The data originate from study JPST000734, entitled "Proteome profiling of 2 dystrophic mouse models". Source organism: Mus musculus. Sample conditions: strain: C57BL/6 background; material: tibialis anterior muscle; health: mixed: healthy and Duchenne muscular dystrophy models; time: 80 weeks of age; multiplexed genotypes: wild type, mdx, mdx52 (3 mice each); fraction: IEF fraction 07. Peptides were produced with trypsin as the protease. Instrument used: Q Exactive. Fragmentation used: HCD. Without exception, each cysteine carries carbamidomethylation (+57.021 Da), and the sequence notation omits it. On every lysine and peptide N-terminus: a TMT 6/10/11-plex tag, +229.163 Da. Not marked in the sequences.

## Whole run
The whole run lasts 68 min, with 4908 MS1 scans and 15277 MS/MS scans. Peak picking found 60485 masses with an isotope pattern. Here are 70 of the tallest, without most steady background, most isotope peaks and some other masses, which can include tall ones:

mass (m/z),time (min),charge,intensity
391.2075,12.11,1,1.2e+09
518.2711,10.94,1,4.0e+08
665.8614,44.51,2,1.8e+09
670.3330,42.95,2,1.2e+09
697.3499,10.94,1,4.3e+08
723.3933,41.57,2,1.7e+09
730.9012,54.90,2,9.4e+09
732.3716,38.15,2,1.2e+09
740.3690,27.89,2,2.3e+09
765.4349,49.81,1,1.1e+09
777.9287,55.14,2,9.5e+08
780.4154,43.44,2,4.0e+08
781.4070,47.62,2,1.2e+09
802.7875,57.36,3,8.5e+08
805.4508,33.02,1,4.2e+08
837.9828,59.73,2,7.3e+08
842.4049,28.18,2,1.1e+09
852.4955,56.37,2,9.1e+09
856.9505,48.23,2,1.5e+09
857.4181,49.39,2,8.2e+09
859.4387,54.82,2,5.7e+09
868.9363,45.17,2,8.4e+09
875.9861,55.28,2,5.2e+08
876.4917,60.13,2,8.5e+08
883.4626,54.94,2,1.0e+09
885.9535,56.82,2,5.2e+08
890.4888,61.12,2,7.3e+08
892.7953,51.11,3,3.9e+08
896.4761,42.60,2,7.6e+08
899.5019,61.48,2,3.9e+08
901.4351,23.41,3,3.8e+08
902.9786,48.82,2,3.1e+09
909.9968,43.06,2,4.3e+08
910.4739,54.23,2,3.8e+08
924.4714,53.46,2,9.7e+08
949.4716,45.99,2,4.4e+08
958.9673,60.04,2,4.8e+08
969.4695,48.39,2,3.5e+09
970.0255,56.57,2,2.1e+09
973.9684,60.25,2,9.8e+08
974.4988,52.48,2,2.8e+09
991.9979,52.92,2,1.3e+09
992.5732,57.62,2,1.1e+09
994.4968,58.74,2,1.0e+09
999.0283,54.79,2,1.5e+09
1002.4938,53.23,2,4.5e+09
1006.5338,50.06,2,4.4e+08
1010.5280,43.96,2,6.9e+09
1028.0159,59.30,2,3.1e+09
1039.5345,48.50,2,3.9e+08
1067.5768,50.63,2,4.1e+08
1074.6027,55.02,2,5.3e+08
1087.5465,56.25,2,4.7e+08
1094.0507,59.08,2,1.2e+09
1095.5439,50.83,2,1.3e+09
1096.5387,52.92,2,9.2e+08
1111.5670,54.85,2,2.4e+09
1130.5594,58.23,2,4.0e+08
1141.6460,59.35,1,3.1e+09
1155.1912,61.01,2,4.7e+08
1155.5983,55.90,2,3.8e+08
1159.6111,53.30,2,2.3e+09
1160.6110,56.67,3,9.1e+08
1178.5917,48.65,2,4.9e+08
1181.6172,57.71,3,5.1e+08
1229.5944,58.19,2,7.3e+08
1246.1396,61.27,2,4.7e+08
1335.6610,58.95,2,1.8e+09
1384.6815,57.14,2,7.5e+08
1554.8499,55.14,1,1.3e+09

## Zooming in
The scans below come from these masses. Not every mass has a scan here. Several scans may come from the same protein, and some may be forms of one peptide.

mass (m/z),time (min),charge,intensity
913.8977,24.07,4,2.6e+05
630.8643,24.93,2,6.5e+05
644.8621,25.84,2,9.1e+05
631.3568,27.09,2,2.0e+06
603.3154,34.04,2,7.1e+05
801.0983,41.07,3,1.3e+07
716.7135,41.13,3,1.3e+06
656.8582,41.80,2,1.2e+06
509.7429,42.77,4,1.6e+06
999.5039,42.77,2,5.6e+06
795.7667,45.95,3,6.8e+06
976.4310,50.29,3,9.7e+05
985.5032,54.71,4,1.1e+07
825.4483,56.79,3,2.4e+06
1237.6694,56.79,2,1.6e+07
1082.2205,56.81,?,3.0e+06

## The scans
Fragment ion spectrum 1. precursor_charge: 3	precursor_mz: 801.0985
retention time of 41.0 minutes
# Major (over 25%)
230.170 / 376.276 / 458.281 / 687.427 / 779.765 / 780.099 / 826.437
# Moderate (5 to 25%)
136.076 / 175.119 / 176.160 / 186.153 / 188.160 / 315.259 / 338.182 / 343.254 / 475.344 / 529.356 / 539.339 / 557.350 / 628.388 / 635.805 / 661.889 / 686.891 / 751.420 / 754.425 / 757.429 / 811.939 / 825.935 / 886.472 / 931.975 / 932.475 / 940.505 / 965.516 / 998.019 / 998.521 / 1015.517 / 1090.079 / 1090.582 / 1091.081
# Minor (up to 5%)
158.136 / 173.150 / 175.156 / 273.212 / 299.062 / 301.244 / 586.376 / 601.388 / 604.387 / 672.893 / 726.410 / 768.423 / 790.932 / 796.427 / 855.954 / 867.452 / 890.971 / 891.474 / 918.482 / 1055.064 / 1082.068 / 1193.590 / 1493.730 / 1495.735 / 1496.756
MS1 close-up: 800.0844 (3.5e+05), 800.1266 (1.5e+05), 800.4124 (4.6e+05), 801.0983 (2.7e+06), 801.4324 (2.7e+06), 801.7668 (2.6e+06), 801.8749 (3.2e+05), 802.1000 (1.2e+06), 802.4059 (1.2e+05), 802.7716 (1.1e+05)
Proposed peptides:
1. IDVAEEEKYDM(+15.99)EVK - 0.99
From: Troponin I, fast skeletal muscle (Tnni2, P13412)
Interpreted peaks: 136.076: imm(Y); 230.170: whole tag; 315.259: a1; 343.254: b1; 376.276: y1; 458.281: b2; 475.344: y2; 529.356: a3; 539.339: b3-H2O; 557.350: b3; 586.376: y3-H2O; 604.387: y3; 628.388: b4; 686.891: b8^2; 687.427: y4-CH4SO; 751.420: y4; 757.429: b5; 768.423: b9^2; 779.765: precursor-CH4SO^3; 780.099: precursor-CH4SO^3 13C; 825.935: b10^2; 826.437: b10^2 13C; 886.472: b6; 965.516: y6-CH4SO; 1015.517: b7

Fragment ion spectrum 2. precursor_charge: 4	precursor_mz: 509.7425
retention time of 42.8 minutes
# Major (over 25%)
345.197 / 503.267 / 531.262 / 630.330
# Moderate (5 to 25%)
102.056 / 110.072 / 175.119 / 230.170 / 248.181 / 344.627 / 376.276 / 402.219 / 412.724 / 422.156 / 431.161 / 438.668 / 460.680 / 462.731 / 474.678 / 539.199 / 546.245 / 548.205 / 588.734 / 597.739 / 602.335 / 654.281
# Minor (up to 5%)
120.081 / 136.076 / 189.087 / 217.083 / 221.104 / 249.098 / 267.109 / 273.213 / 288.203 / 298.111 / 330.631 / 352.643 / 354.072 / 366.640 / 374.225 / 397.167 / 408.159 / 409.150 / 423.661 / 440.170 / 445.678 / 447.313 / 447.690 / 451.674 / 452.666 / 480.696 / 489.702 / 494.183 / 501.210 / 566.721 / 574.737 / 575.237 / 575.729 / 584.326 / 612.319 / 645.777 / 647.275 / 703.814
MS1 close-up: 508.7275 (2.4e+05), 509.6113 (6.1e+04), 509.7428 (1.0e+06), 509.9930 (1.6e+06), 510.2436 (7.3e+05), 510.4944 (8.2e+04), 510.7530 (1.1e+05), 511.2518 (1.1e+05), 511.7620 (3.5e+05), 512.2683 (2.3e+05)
Proposed peptides:
1. DGEVVSEATQQQHEVL with a potassium ion in place of a proton (+37.956 Da) (unlocalised) - 0.30
2. something else - 0.70
From: Desmin (Des, P31001), if the peptide is right
Interpreted peaks: 102.056: imm(E); 110.072: imm(H); 189.087: int(SE-CO); 217.083: int(SE); 230.170: whole tag; 345.197: b1; 374.225: a2; 402.219: b2; 503.267: a3; 531.262: b3; 546.245: y9^2; 602.335: a4; 612.319: b4-H2O; 630.330: b4; 645.777: y11-NH3^2; 654.281: y11^2; 703.814: y12^2

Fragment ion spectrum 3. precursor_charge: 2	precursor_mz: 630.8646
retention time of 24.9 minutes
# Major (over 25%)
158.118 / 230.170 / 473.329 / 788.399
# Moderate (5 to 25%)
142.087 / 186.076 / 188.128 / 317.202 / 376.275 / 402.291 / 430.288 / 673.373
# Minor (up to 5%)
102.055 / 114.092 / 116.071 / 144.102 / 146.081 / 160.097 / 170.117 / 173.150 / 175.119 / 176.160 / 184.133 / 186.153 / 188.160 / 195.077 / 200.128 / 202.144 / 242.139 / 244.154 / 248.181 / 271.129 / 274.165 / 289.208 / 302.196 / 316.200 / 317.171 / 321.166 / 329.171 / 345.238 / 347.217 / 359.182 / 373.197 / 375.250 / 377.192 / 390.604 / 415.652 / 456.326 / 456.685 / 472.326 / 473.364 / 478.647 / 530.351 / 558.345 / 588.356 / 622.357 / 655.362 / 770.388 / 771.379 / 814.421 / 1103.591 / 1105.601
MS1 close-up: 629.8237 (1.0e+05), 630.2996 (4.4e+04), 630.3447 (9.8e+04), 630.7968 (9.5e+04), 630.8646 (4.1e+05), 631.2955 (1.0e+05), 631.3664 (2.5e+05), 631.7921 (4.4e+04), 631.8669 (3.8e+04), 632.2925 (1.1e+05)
Proposed peptides:
1. SLQDDPK - 0.99
From: Nebulin (Neb, A0A571BF58)
Interpreted peaks: 230.170: whole tag; 289.208: a1; 317.202: b1; 376.275: y1; 402.291: a2; 430.288: b2; 473.329: y2; 530.351: a3; 558.345: b3; 588.356: y3; 622.357: precursor-NH3^2; 655.362: b4-H2O; 673.373: b4; 770.388: b5-H2O; 771.379: b5-NH3; 788.399: b5; 814.421: y5-NH3

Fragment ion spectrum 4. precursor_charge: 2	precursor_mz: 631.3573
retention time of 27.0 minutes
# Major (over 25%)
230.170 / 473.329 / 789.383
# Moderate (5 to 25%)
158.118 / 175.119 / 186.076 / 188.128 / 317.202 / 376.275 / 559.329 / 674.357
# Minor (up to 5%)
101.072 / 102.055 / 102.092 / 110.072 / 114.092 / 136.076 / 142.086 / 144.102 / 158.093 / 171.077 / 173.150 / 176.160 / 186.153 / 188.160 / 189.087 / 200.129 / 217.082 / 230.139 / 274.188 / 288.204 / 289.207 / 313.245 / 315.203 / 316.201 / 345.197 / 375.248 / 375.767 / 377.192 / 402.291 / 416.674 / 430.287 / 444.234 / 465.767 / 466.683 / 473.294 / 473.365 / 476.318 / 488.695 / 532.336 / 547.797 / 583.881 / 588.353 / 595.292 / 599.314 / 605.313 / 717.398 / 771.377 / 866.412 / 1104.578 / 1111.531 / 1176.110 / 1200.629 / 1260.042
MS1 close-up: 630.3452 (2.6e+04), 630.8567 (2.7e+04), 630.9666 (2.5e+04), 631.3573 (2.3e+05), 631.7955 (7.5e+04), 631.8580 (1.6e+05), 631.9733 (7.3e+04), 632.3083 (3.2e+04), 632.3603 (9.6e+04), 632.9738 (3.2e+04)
Proposed peptides:
1. SLEDDPK - 0.99
From: Nebulin (Neb, A0A571BF58)
Interpreted peaks: 102.055: imm(E); 230.170: whole tag; 289.207: a1; 317.202: b1; 376.275: y1; 402.291: a2; 430.287: b2; 473.329: y2; 559.329: b3; 588.353: y3; 674.357: b4; 771.377: b5-H2O; 789.383: b5

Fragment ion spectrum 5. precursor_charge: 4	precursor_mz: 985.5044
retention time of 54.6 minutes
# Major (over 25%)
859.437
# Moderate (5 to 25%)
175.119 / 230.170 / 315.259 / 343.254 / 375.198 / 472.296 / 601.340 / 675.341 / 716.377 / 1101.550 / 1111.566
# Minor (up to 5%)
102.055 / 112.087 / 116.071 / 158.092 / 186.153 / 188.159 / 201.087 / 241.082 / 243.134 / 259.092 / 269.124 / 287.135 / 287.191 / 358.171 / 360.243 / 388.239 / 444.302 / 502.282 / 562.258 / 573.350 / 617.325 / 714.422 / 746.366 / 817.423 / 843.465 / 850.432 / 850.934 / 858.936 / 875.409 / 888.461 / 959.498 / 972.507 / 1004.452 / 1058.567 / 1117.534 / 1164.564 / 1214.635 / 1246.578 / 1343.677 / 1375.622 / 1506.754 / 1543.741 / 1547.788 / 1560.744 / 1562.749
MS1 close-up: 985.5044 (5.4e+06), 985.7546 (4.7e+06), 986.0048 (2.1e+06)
Proposed peptides:
1. VWPPADRGPVPSTSGLSSEM(+15.99)LASGPIEGCPLLAGER at M+3 - 0.30
2. VW(+15.99)PPADRGPVPSTSGLSSEMLASGPIEGCPLLAGER at M+3 - 0.10
3. something else - 0.60
Same sequence; the site is what is uncertain.
From: Ubiquitin carboxyl-terminal hydrolase 19 (Usp19, Q3UJD6), if the peptide is right
Interpreted peaks under the best match: 102.055: imm(E); 112.087: imm(R-NH3); 158.092: y1-NH3; 175.119: y1; 230.170: whole tag; 287.135: y2-NH3; 858.936: b15-NH3^2; 859.437: b15-NH3^2 13C; 972.507: y9; 1101.550: y10; 1214.635: y11

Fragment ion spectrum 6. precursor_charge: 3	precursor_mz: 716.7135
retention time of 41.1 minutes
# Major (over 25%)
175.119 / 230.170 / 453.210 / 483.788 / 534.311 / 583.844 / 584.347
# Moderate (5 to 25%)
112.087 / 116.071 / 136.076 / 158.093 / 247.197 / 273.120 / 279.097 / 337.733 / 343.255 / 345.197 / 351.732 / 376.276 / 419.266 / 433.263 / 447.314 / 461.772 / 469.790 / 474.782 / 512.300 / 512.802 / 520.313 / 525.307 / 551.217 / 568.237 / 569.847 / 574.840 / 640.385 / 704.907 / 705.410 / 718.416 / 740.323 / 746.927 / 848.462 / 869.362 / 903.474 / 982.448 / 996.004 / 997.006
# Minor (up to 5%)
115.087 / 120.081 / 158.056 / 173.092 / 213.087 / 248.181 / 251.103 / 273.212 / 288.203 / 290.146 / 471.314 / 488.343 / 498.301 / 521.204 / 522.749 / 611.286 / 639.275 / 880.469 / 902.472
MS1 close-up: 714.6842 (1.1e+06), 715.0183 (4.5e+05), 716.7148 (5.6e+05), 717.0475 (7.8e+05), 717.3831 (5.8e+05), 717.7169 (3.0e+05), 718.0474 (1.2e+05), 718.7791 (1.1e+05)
Proposed peptides:
1. DKYTTVLETADYDR - 0.99
From: Nebulin (Neb, A0A571BF58)
Interpreted peaks: 112.087: imm(R-NH3); 136.076: imm(Y); 158.093: y1-NH3; 173.092: int(TA); 175.119: y1; 230.170: whole tag; 251.103: int(DY-CO); 273.120: y2-NH3; 279.097: int(DY); 290.146: y2; 345.197: b1; 351.732: b2^2; 433.263: b3^2; 453.210: y3; 474.782: b4-H2O^2; 483.788: b4^2; 525.307: b5-H2O^2; 534.311: b5^2; 568.237: y4; 574.840: b6-H2O^2; 583.844: b6^2; 584.347: b6^2 13C; 639.275: y5; 640.385: b7^2; 704.907: b8^2; 705.410: b8^2 13C; 740.323: y6; 848.462: b11^2; 869.362: y7; 902.472: y13^2; 982.448: y8

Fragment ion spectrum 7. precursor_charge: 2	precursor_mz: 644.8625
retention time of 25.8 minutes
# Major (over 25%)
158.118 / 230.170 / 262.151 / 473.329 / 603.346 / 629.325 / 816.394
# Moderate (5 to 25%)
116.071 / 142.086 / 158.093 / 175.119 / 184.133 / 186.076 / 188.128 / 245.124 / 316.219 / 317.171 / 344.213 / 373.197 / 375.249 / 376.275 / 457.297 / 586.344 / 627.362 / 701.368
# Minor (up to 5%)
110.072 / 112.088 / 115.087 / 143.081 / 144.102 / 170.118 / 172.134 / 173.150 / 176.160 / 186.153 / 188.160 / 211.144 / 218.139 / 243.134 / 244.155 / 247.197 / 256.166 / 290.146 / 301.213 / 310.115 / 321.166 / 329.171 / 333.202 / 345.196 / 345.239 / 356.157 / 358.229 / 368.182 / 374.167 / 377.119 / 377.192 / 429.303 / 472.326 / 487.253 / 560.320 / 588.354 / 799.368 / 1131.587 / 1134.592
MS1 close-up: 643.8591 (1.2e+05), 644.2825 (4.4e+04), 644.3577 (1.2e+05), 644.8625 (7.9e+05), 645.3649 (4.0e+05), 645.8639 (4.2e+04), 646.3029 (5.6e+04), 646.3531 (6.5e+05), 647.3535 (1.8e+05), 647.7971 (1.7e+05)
Proposed peptides:
1. NIEDDPK - 0.99
From: Nebulin (Neb, A0A571BF58)
Interpreted peaks: 230.170: whole tag; 316.219: a1; 344.213: b1; 376.275: y1; 429.303: a2; 457.297: b2; 473.329: y2; 586.344: b3; 588.354: y3; 701.368: b4; 799.368: b5-NH3; 816.394: b5

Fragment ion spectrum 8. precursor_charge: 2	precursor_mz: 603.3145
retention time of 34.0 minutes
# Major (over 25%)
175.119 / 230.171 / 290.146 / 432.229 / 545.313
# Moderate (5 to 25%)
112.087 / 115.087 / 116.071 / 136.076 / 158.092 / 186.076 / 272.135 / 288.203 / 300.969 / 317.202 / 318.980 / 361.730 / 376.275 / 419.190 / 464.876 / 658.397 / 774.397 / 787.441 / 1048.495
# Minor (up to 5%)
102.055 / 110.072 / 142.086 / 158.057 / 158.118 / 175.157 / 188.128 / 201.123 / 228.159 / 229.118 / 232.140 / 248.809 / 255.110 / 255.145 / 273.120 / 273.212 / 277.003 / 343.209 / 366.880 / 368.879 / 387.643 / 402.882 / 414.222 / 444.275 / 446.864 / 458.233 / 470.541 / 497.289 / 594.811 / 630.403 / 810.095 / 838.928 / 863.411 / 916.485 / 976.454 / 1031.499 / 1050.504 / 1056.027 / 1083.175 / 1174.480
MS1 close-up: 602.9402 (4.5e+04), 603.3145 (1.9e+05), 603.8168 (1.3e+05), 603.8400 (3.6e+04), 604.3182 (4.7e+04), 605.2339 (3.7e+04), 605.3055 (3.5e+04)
Proposed peptides:
1. SDLLEEDR - 0.99
From: Ras-related protein Rab-24 (Rab24, P35290)
Interpreted peaks: 102.055: imm(E); 112.087: imm(R-NH3); 158.092: y1-NH3; 175.119: y1; 201.123: int(DL-CO); 229.118: int(DL); 230.171: whole tag; 272.135: y2-H2O; 273.120: y2-NH3; 290.146: y2; 317.202: b1; 414.222: b2-H2O; 419.190: y3; 432.229: b2; 545.313: b3; 630.403: a4; 658.397: b4; 774.397: y6; 787.441: b5; 916.485: b6

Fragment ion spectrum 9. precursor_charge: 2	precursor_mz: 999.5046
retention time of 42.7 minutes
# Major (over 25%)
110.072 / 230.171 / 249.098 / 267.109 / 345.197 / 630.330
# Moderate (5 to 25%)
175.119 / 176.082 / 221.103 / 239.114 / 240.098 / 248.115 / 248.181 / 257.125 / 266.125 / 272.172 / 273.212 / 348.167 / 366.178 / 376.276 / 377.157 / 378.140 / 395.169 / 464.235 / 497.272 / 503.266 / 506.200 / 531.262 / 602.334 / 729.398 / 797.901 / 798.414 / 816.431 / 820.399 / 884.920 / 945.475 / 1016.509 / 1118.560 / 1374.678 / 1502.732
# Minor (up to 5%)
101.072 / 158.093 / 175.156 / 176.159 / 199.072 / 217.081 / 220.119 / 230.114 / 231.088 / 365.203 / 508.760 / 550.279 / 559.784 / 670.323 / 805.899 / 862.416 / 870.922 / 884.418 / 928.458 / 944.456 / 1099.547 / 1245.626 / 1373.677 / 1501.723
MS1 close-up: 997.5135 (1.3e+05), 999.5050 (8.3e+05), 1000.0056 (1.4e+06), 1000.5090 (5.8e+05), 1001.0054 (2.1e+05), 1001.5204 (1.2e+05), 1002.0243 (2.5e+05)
Proposed peptides:
1. DGEVVSEATQQQHEVL - 0.99
From: Desmin (Des, P31001)
Interpreted peaks: 101.072: imm(Q); 110.072: imm(H); 199.072: int(SE-H2O); 217.081: int(SE); 230.114: int(TQ); 230.171: whole tag; 239.114: int(HE-CO); 249.098: int(HE-H2O); 257.125: int(QQ); 266.125: int(QH); 267.109: int(HE); 345.197: b1; 348.167: int(HEV-H2O); 366.178: int(HEV); 377.157: int(QHE-H2O); 395.169: int(QHE); 497.272: y4; 503.266: a3; 531.262: b3; 602.334: a4; 630.330: b4; 729.398: b5; 798.414: b6-H2O; 816.431: b6; 884.418: b14^2; 945.475: b7; 1016.509: b8; 1099.547: b9-H2O; 1245.626: b10; 1373.677: b11; 1501.723: b12

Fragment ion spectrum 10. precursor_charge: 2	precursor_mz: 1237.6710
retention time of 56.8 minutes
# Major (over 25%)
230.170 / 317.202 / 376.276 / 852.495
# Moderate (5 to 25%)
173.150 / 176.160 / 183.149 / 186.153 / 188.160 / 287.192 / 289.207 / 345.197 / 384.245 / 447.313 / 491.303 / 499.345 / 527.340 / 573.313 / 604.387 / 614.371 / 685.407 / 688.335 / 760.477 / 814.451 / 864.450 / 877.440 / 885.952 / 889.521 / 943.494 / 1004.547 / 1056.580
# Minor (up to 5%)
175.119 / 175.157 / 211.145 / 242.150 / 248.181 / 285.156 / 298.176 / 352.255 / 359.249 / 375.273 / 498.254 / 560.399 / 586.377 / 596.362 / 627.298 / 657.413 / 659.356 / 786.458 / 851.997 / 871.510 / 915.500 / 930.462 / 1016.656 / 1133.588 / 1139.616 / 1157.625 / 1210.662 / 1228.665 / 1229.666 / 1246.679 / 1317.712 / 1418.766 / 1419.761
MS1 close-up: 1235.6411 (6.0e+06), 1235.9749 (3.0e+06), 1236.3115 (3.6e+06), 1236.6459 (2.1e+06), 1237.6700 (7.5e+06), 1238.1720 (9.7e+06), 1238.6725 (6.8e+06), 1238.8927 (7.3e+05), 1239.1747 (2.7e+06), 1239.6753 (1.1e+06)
Proposed peptides:
1. SPLSAEELTAIEDEGVLDK - 0.99
From: Smoothelin (Smtn, Q921U8)
Interpreted peaks: 183.149: int(PL-CO); 211.145: int(PL); 230.170: whole tag; 289.207: a1; 298.176: int(PLS); 317.202: b1; 359.249: y1-NH3; 376.276: y1; 491.303: y2; 498.254: int(PLSAE); 499.345: a3; 527.340: b3; 586.377: y3-H2O; 596.362: b4-H2O; 604.387: y3; 614.371: b4; 627.298: int(PLSAEE); 657.413: a5; 659.356: y10^2; 685.407: b5; 760.477: y5; 786.458: a6; 814.451: b6; 871.510: y6-H2O; 889.521: y6; 915.500: a7; 943.494: b7; 1004.547: y7; 1056.580: b8; 1133.588: y8; 1139.616: b9-H2O; 1157.625: b9; 1210.662: b10-H2O; 1228.665: b10; 1229.666: b10 13C; 1246.679: y9; 1317.712: y10; 1418.766: y11; 1419.761: y11 13C

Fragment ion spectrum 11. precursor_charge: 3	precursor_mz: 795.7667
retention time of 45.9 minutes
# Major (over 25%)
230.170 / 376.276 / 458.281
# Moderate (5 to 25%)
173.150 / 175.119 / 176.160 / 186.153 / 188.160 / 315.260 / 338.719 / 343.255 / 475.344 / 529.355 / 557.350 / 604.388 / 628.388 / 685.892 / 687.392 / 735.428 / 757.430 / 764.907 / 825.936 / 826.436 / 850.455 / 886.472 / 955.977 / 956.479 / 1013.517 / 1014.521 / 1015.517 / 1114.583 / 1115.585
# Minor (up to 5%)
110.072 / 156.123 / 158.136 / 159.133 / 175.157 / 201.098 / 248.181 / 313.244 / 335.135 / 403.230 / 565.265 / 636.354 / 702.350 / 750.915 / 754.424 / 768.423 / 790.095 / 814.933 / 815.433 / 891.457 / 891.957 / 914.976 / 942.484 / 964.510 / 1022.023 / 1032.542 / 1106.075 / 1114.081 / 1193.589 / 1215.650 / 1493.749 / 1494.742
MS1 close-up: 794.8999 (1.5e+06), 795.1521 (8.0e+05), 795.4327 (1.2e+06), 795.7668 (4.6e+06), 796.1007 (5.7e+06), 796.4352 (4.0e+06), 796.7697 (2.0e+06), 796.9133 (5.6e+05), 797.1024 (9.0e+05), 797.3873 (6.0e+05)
Against scan 1, the neutral mass is about 16.00 Da lighter. Recurring here: that scan's b5, b6, b7, b9^2, b10^2, y1, y2 and y3. Moved by the same mass: that scan's y4 to 735.428.
Proposed peptides:
1. IDVAEEEKYDMEVK - 0.99
From: Troponin I, fast skeletal muscle (Tnni2, P13412)
Interpreted peaks: 230.170: whole tag; 315.260: a1; 343.255: b1; 376.276: y1; 458.281: b2; 475.344: y2; 529.355: a3; 557.350: b3; 604.388: y3; 628.388: b4; 636.354: int(KYD); 685.892: y7^2; 735.428: y4; 757.430: b5; 768.423: b9^2; 790.095: precursor-NH3^3; 814.933: y9^2; 815.433: y9^2 13C; 825.936: b10^2; 826.436: b10^2 13C; 850.455: y5; 886.472: b6; 891.457: b11^2; 891.957: b11^2 13C; 914.976: y11^2; 955.977: b12^2; 956.479: b12^2 13C; 964.510: y12^2; 1013.517: y6; 1014.521: y6 13C; 1015.517: b7; 1022.023: y13^2

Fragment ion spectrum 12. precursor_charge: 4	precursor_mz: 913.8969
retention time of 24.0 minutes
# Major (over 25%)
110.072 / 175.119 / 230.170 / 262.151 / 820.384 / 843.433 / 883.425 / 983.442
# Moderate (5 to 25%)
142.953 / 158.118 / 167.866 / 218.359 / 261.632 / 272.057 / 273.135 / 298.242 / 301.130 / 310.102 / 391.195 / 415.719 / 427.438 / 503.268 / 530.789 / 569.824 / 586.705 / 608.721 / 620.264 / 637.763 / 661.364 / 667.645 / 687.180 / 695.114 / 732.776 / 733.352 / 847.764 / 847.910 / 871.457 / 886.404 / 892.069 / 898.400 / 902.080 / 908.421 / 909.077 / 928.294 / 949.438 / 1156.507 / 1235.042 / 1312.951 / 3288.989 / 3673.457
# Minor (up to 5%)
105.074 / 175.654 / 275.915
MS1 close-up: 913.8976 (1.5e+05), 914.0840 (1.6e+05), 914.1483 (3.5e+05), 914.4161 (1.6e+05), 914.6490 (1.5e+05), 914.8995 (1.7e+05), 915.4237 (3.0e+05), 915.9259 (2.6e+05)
Proposed peptides:
1. GTDTESSGEEKDSDSM(+15.99)EDTGHYSINDESR - 0.90
From: DDB1- and CUL4-associated factor 8 (Dcaf8, Q8N7N5)
Interpreted peaks: 110.072: imm(H); 175.119: y1; 230.170: whole tag; 262.151: y2; 391.195: y3; 503.268: b3; 620.264: y5; 733.352: b5; 820.384: b6; 847.910: b12^2; 983.442: y8

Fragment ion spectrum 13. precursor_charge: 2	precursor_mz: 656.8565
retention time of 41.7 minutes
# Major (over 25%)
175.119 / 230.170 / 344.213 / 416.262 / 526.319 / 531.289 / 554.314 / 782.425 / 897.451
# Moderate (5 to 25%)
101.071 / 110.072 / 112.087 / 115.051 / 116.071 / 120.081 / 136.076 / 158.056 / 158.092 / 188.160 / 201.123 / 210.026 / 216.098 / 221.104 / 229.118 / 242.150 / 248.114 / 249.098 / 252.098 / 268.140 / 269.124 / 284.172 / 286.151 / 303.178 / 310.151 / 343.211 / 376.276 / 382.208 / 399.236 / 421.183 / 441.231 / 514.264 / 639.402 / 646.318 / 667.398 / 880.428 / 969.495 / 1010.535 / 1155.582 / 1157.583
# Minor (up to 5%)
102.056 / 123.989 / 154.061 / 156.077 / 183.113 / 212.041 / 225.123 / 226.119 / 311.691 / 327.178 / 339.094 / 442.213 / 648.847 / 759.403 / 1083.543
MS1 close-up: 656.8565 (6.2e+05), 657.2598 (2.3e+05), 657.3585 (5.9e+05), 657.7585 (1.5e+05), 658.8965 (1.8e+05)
Proposed peptides:
1. D(-18.01)NLIDDLQR - 0.85
2. something else - 0.15
From: Desmin (Des, P31001)
Interpreted peaks: 101.071: imm(Q); 112.087: imm(R-NH3); 158.092: y1-NH3; 175.119: y1; 201.123: int(ID-CO); 229.118: int(ID); 230.170: whole tag; 242.150: int(LQ); 286.151: y2-NH3; 303.178: y2; 399.236: y3-NH3; 416.262: y3; 441.231: b2; 514.264: y4-NH3; 526.319: a3; 531.289: y4; 554.314: b3; 639.402: a4; 646.318: y5; 667.398: b4; 759.403: y6; 782.425: b5; 880.428: b6-NH3; 897.451: b6; 969.495: y8-NH3; 1010.535: b7

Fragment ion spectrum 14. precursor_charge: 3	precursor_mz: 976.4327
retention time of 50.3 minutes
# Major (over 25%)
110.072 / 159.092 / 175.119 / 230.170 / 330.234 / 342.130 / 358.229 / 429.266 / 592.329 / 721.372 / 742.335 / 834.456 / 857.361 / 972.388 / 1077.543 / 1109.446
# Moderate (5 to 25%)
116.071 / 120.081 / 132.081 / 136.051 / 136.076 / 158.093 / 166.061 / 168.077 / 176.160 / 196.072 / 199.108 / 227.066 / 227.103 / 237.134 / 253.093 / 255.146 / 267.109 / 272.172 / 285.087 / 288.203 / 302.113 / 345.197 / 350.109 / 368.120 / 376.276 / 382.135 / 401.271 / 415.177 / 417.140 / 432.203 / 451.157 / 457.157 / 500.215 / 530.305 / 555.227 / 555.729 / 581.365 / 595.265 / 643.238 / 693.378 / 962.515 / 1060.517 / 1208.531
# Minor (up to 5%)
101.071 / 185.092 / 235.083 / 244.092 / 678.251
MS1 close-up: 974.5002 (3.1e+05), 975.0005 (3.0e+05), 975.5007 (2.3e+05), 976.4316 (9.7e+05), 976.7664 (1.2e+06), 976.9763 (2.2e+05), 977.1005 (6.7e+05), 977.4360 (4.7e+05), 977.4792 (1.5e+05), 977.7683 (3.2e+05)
Proposed peptides:
1. QAYEIQDPEDWDVHDDFYCPR - 0.99
From: Keratocan (Kera, O35367)
Interpreted peaks: 101.071: imm(Q); 110.072: imm(H); 120.081: imm(F); 136.076: imm(Y); 158.093: y1-NH3; 159.092: imm(W); 175.119: y1; 199.108: int(PE-CO); 227.103: int(PE); 230.170: whole tag; 237.134: int(VH); 244.092: int(QD); 253.093: int(HD); 255.146: y2-NH3; 272.172: y2; 302.113: int(DW); 330.234: a1; 342.130: int(DPE); 358.229: b1; 368.120: int(HDD); 401.271: a2; 415.177: y3-NH3; 417.140: int(DWD); 429.266: b2; 432.203: y3; 457.157: int(DPED); 555.227: y8^2; 555.729: y8^2 13C; 592.329: b3; 595.265: y4; 643.238: int(PEDWD); 693.378: a4; 721.372: b4; 742.335: y5; 834.456: b5; 857.361: y6; 962.515: b6; 972.388: y7; 1060.517: b7-NH3; 1077.543: b7; 1109.446: y8

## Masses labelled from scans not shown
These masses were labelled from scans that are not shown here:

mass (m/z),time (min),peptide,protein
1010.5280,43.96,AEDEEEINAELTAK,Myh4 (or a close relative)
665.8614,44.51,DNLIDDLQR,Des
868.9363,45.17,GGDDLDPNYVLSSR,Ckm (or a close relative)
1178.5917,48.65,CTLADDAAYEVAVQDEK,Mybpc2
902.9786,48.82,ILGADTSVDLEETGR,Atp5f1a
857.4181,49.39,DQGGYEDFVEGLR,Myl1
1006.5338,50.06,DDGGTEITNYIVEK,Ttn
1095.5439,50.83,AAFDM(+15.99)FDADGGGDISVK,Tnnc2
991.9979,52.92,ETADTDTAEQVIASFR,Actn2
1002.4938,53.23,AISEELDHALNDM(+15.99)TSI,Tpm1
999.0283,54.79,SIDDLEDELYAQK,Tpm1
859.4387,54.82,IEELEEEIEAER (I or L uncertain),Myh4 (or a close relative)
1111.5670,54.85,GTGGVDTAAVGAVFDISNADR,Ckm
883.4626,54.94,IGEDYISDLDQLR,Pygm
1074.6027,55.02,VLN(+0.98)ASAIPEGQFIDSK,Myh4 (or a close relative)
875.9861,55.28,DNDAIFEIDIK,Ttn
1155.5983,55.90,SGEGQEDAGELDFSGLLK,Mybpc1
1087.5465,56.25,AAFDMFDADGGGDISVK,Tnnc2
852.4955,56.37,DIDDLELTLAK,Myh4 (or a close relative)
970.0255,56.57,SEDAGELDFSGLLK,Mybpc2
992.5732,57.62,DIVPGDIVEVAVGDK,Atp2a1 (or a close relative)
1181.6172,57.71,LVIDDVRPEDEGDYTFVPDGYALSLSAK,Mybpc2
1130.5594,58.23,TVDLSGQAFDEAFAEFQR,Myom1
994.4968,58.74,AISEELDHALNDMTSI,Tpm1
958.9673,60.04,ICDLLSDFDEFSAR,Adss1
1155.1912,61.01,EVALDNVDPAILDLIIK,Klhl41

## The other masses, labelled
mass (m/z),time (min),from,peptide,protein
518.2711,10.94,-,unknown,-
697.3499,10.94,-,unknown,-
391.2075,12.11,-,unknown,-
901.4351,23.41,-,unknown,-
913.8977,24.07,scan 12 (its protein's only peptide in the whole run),GTDTESSGEEKDSDSM(+15.99)EDTGHYSINDESR,Dcaf8 (rests on one peptide)
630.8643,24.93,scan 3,SLQDDPK,Neb
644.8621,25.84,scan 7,NIEDDPK,Neb
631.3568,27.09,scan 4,SLEDDPK,Neb
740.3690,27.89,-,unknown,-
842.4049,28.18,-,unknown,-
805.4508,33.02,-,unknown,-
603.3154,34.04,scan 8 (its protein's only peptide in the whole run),SDLLEEDR,Rab24 (rests on one peptide)
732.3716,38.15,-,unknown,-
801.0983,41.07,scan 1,IDVAEEEKYDM(+15.99)EVK,Tnni2
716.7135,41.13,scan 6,DKYTTVLETADYDR,Neb
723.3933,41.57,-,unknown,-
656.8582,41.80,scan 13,D(-18.01)NLIDDLQR,Des
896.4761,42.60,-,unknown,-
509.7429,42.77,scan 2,DGEVVSEATQQQHEVL + a potassium ion in place of a proton (+37.956 Da) (site open) (only a guess),"Des, if the peptide is right"
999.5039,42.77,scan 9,DGEVVSEATQQQHEVL,Des
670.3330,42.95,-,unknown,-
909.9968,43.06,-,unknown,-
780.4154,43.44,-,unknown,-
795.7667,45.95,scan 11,IDVAEEEKYDMEVK,Tnni2
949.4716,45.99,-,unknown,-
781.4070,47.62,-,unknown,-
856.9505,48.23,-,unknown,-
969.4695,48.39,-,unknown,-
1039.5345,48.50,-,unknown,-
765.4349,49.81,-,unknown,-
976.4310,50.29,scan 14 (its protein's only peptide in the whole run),QAYEIQDPEDWDVHDDFYCPR,Kera (rests on one peptide)
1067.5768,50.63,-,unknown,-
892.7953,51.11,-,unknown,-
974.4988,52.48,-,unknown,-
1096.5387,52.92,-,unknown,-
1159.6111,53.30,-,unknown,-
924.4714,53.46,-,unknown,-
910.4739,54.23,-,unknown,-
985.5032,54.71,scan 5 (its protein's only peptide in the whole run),VWPPADRGPVPSTSGLSSEM(+15.99)LASGPIEGCPLLAGER at M+3 (only a guess),"Usp19, if the peptide is right (rests on one peptide)"
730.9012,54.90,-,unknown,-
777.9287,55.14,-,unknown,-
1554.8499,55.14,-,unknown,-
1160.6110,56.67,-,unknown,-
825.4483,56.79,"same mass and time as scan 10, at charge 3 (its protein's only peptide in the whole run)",SPLSAEELTAIEDEGVLDK,Smtn (rests on one peptide)
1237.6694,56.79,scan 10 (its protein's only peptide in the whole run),SPLSAEELTAIEDEGVLDK,Smtn (rests on one peptide)
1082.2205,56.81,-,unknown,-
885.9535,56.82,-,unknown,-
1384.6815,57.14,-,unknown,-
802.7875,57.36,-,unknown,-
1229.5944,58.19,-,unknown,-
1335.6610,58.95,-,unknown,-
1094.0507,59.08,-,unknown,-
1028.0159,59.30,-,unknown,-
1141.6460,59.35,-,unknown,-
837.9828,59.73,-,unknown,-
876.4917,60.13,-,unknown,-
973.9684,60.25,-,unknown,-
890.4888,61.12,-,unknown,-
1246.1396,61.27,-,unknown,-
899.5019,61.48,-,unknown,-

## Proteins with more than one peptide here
- Scans 3, 4, 6 and 7: 4 peptides of Nebulin (Neb, A0A571BF58). These scans cover residues 1099-1105, 1831-1837, 3291-3297 and 5402-5415 of its 7523 residues.
- Scans 9 and 13: 2 peptides of Desmin (Des, P31001). These scans cover residues 180-188 and 454-469 of its 469 residues. Scan 2 may belong here too.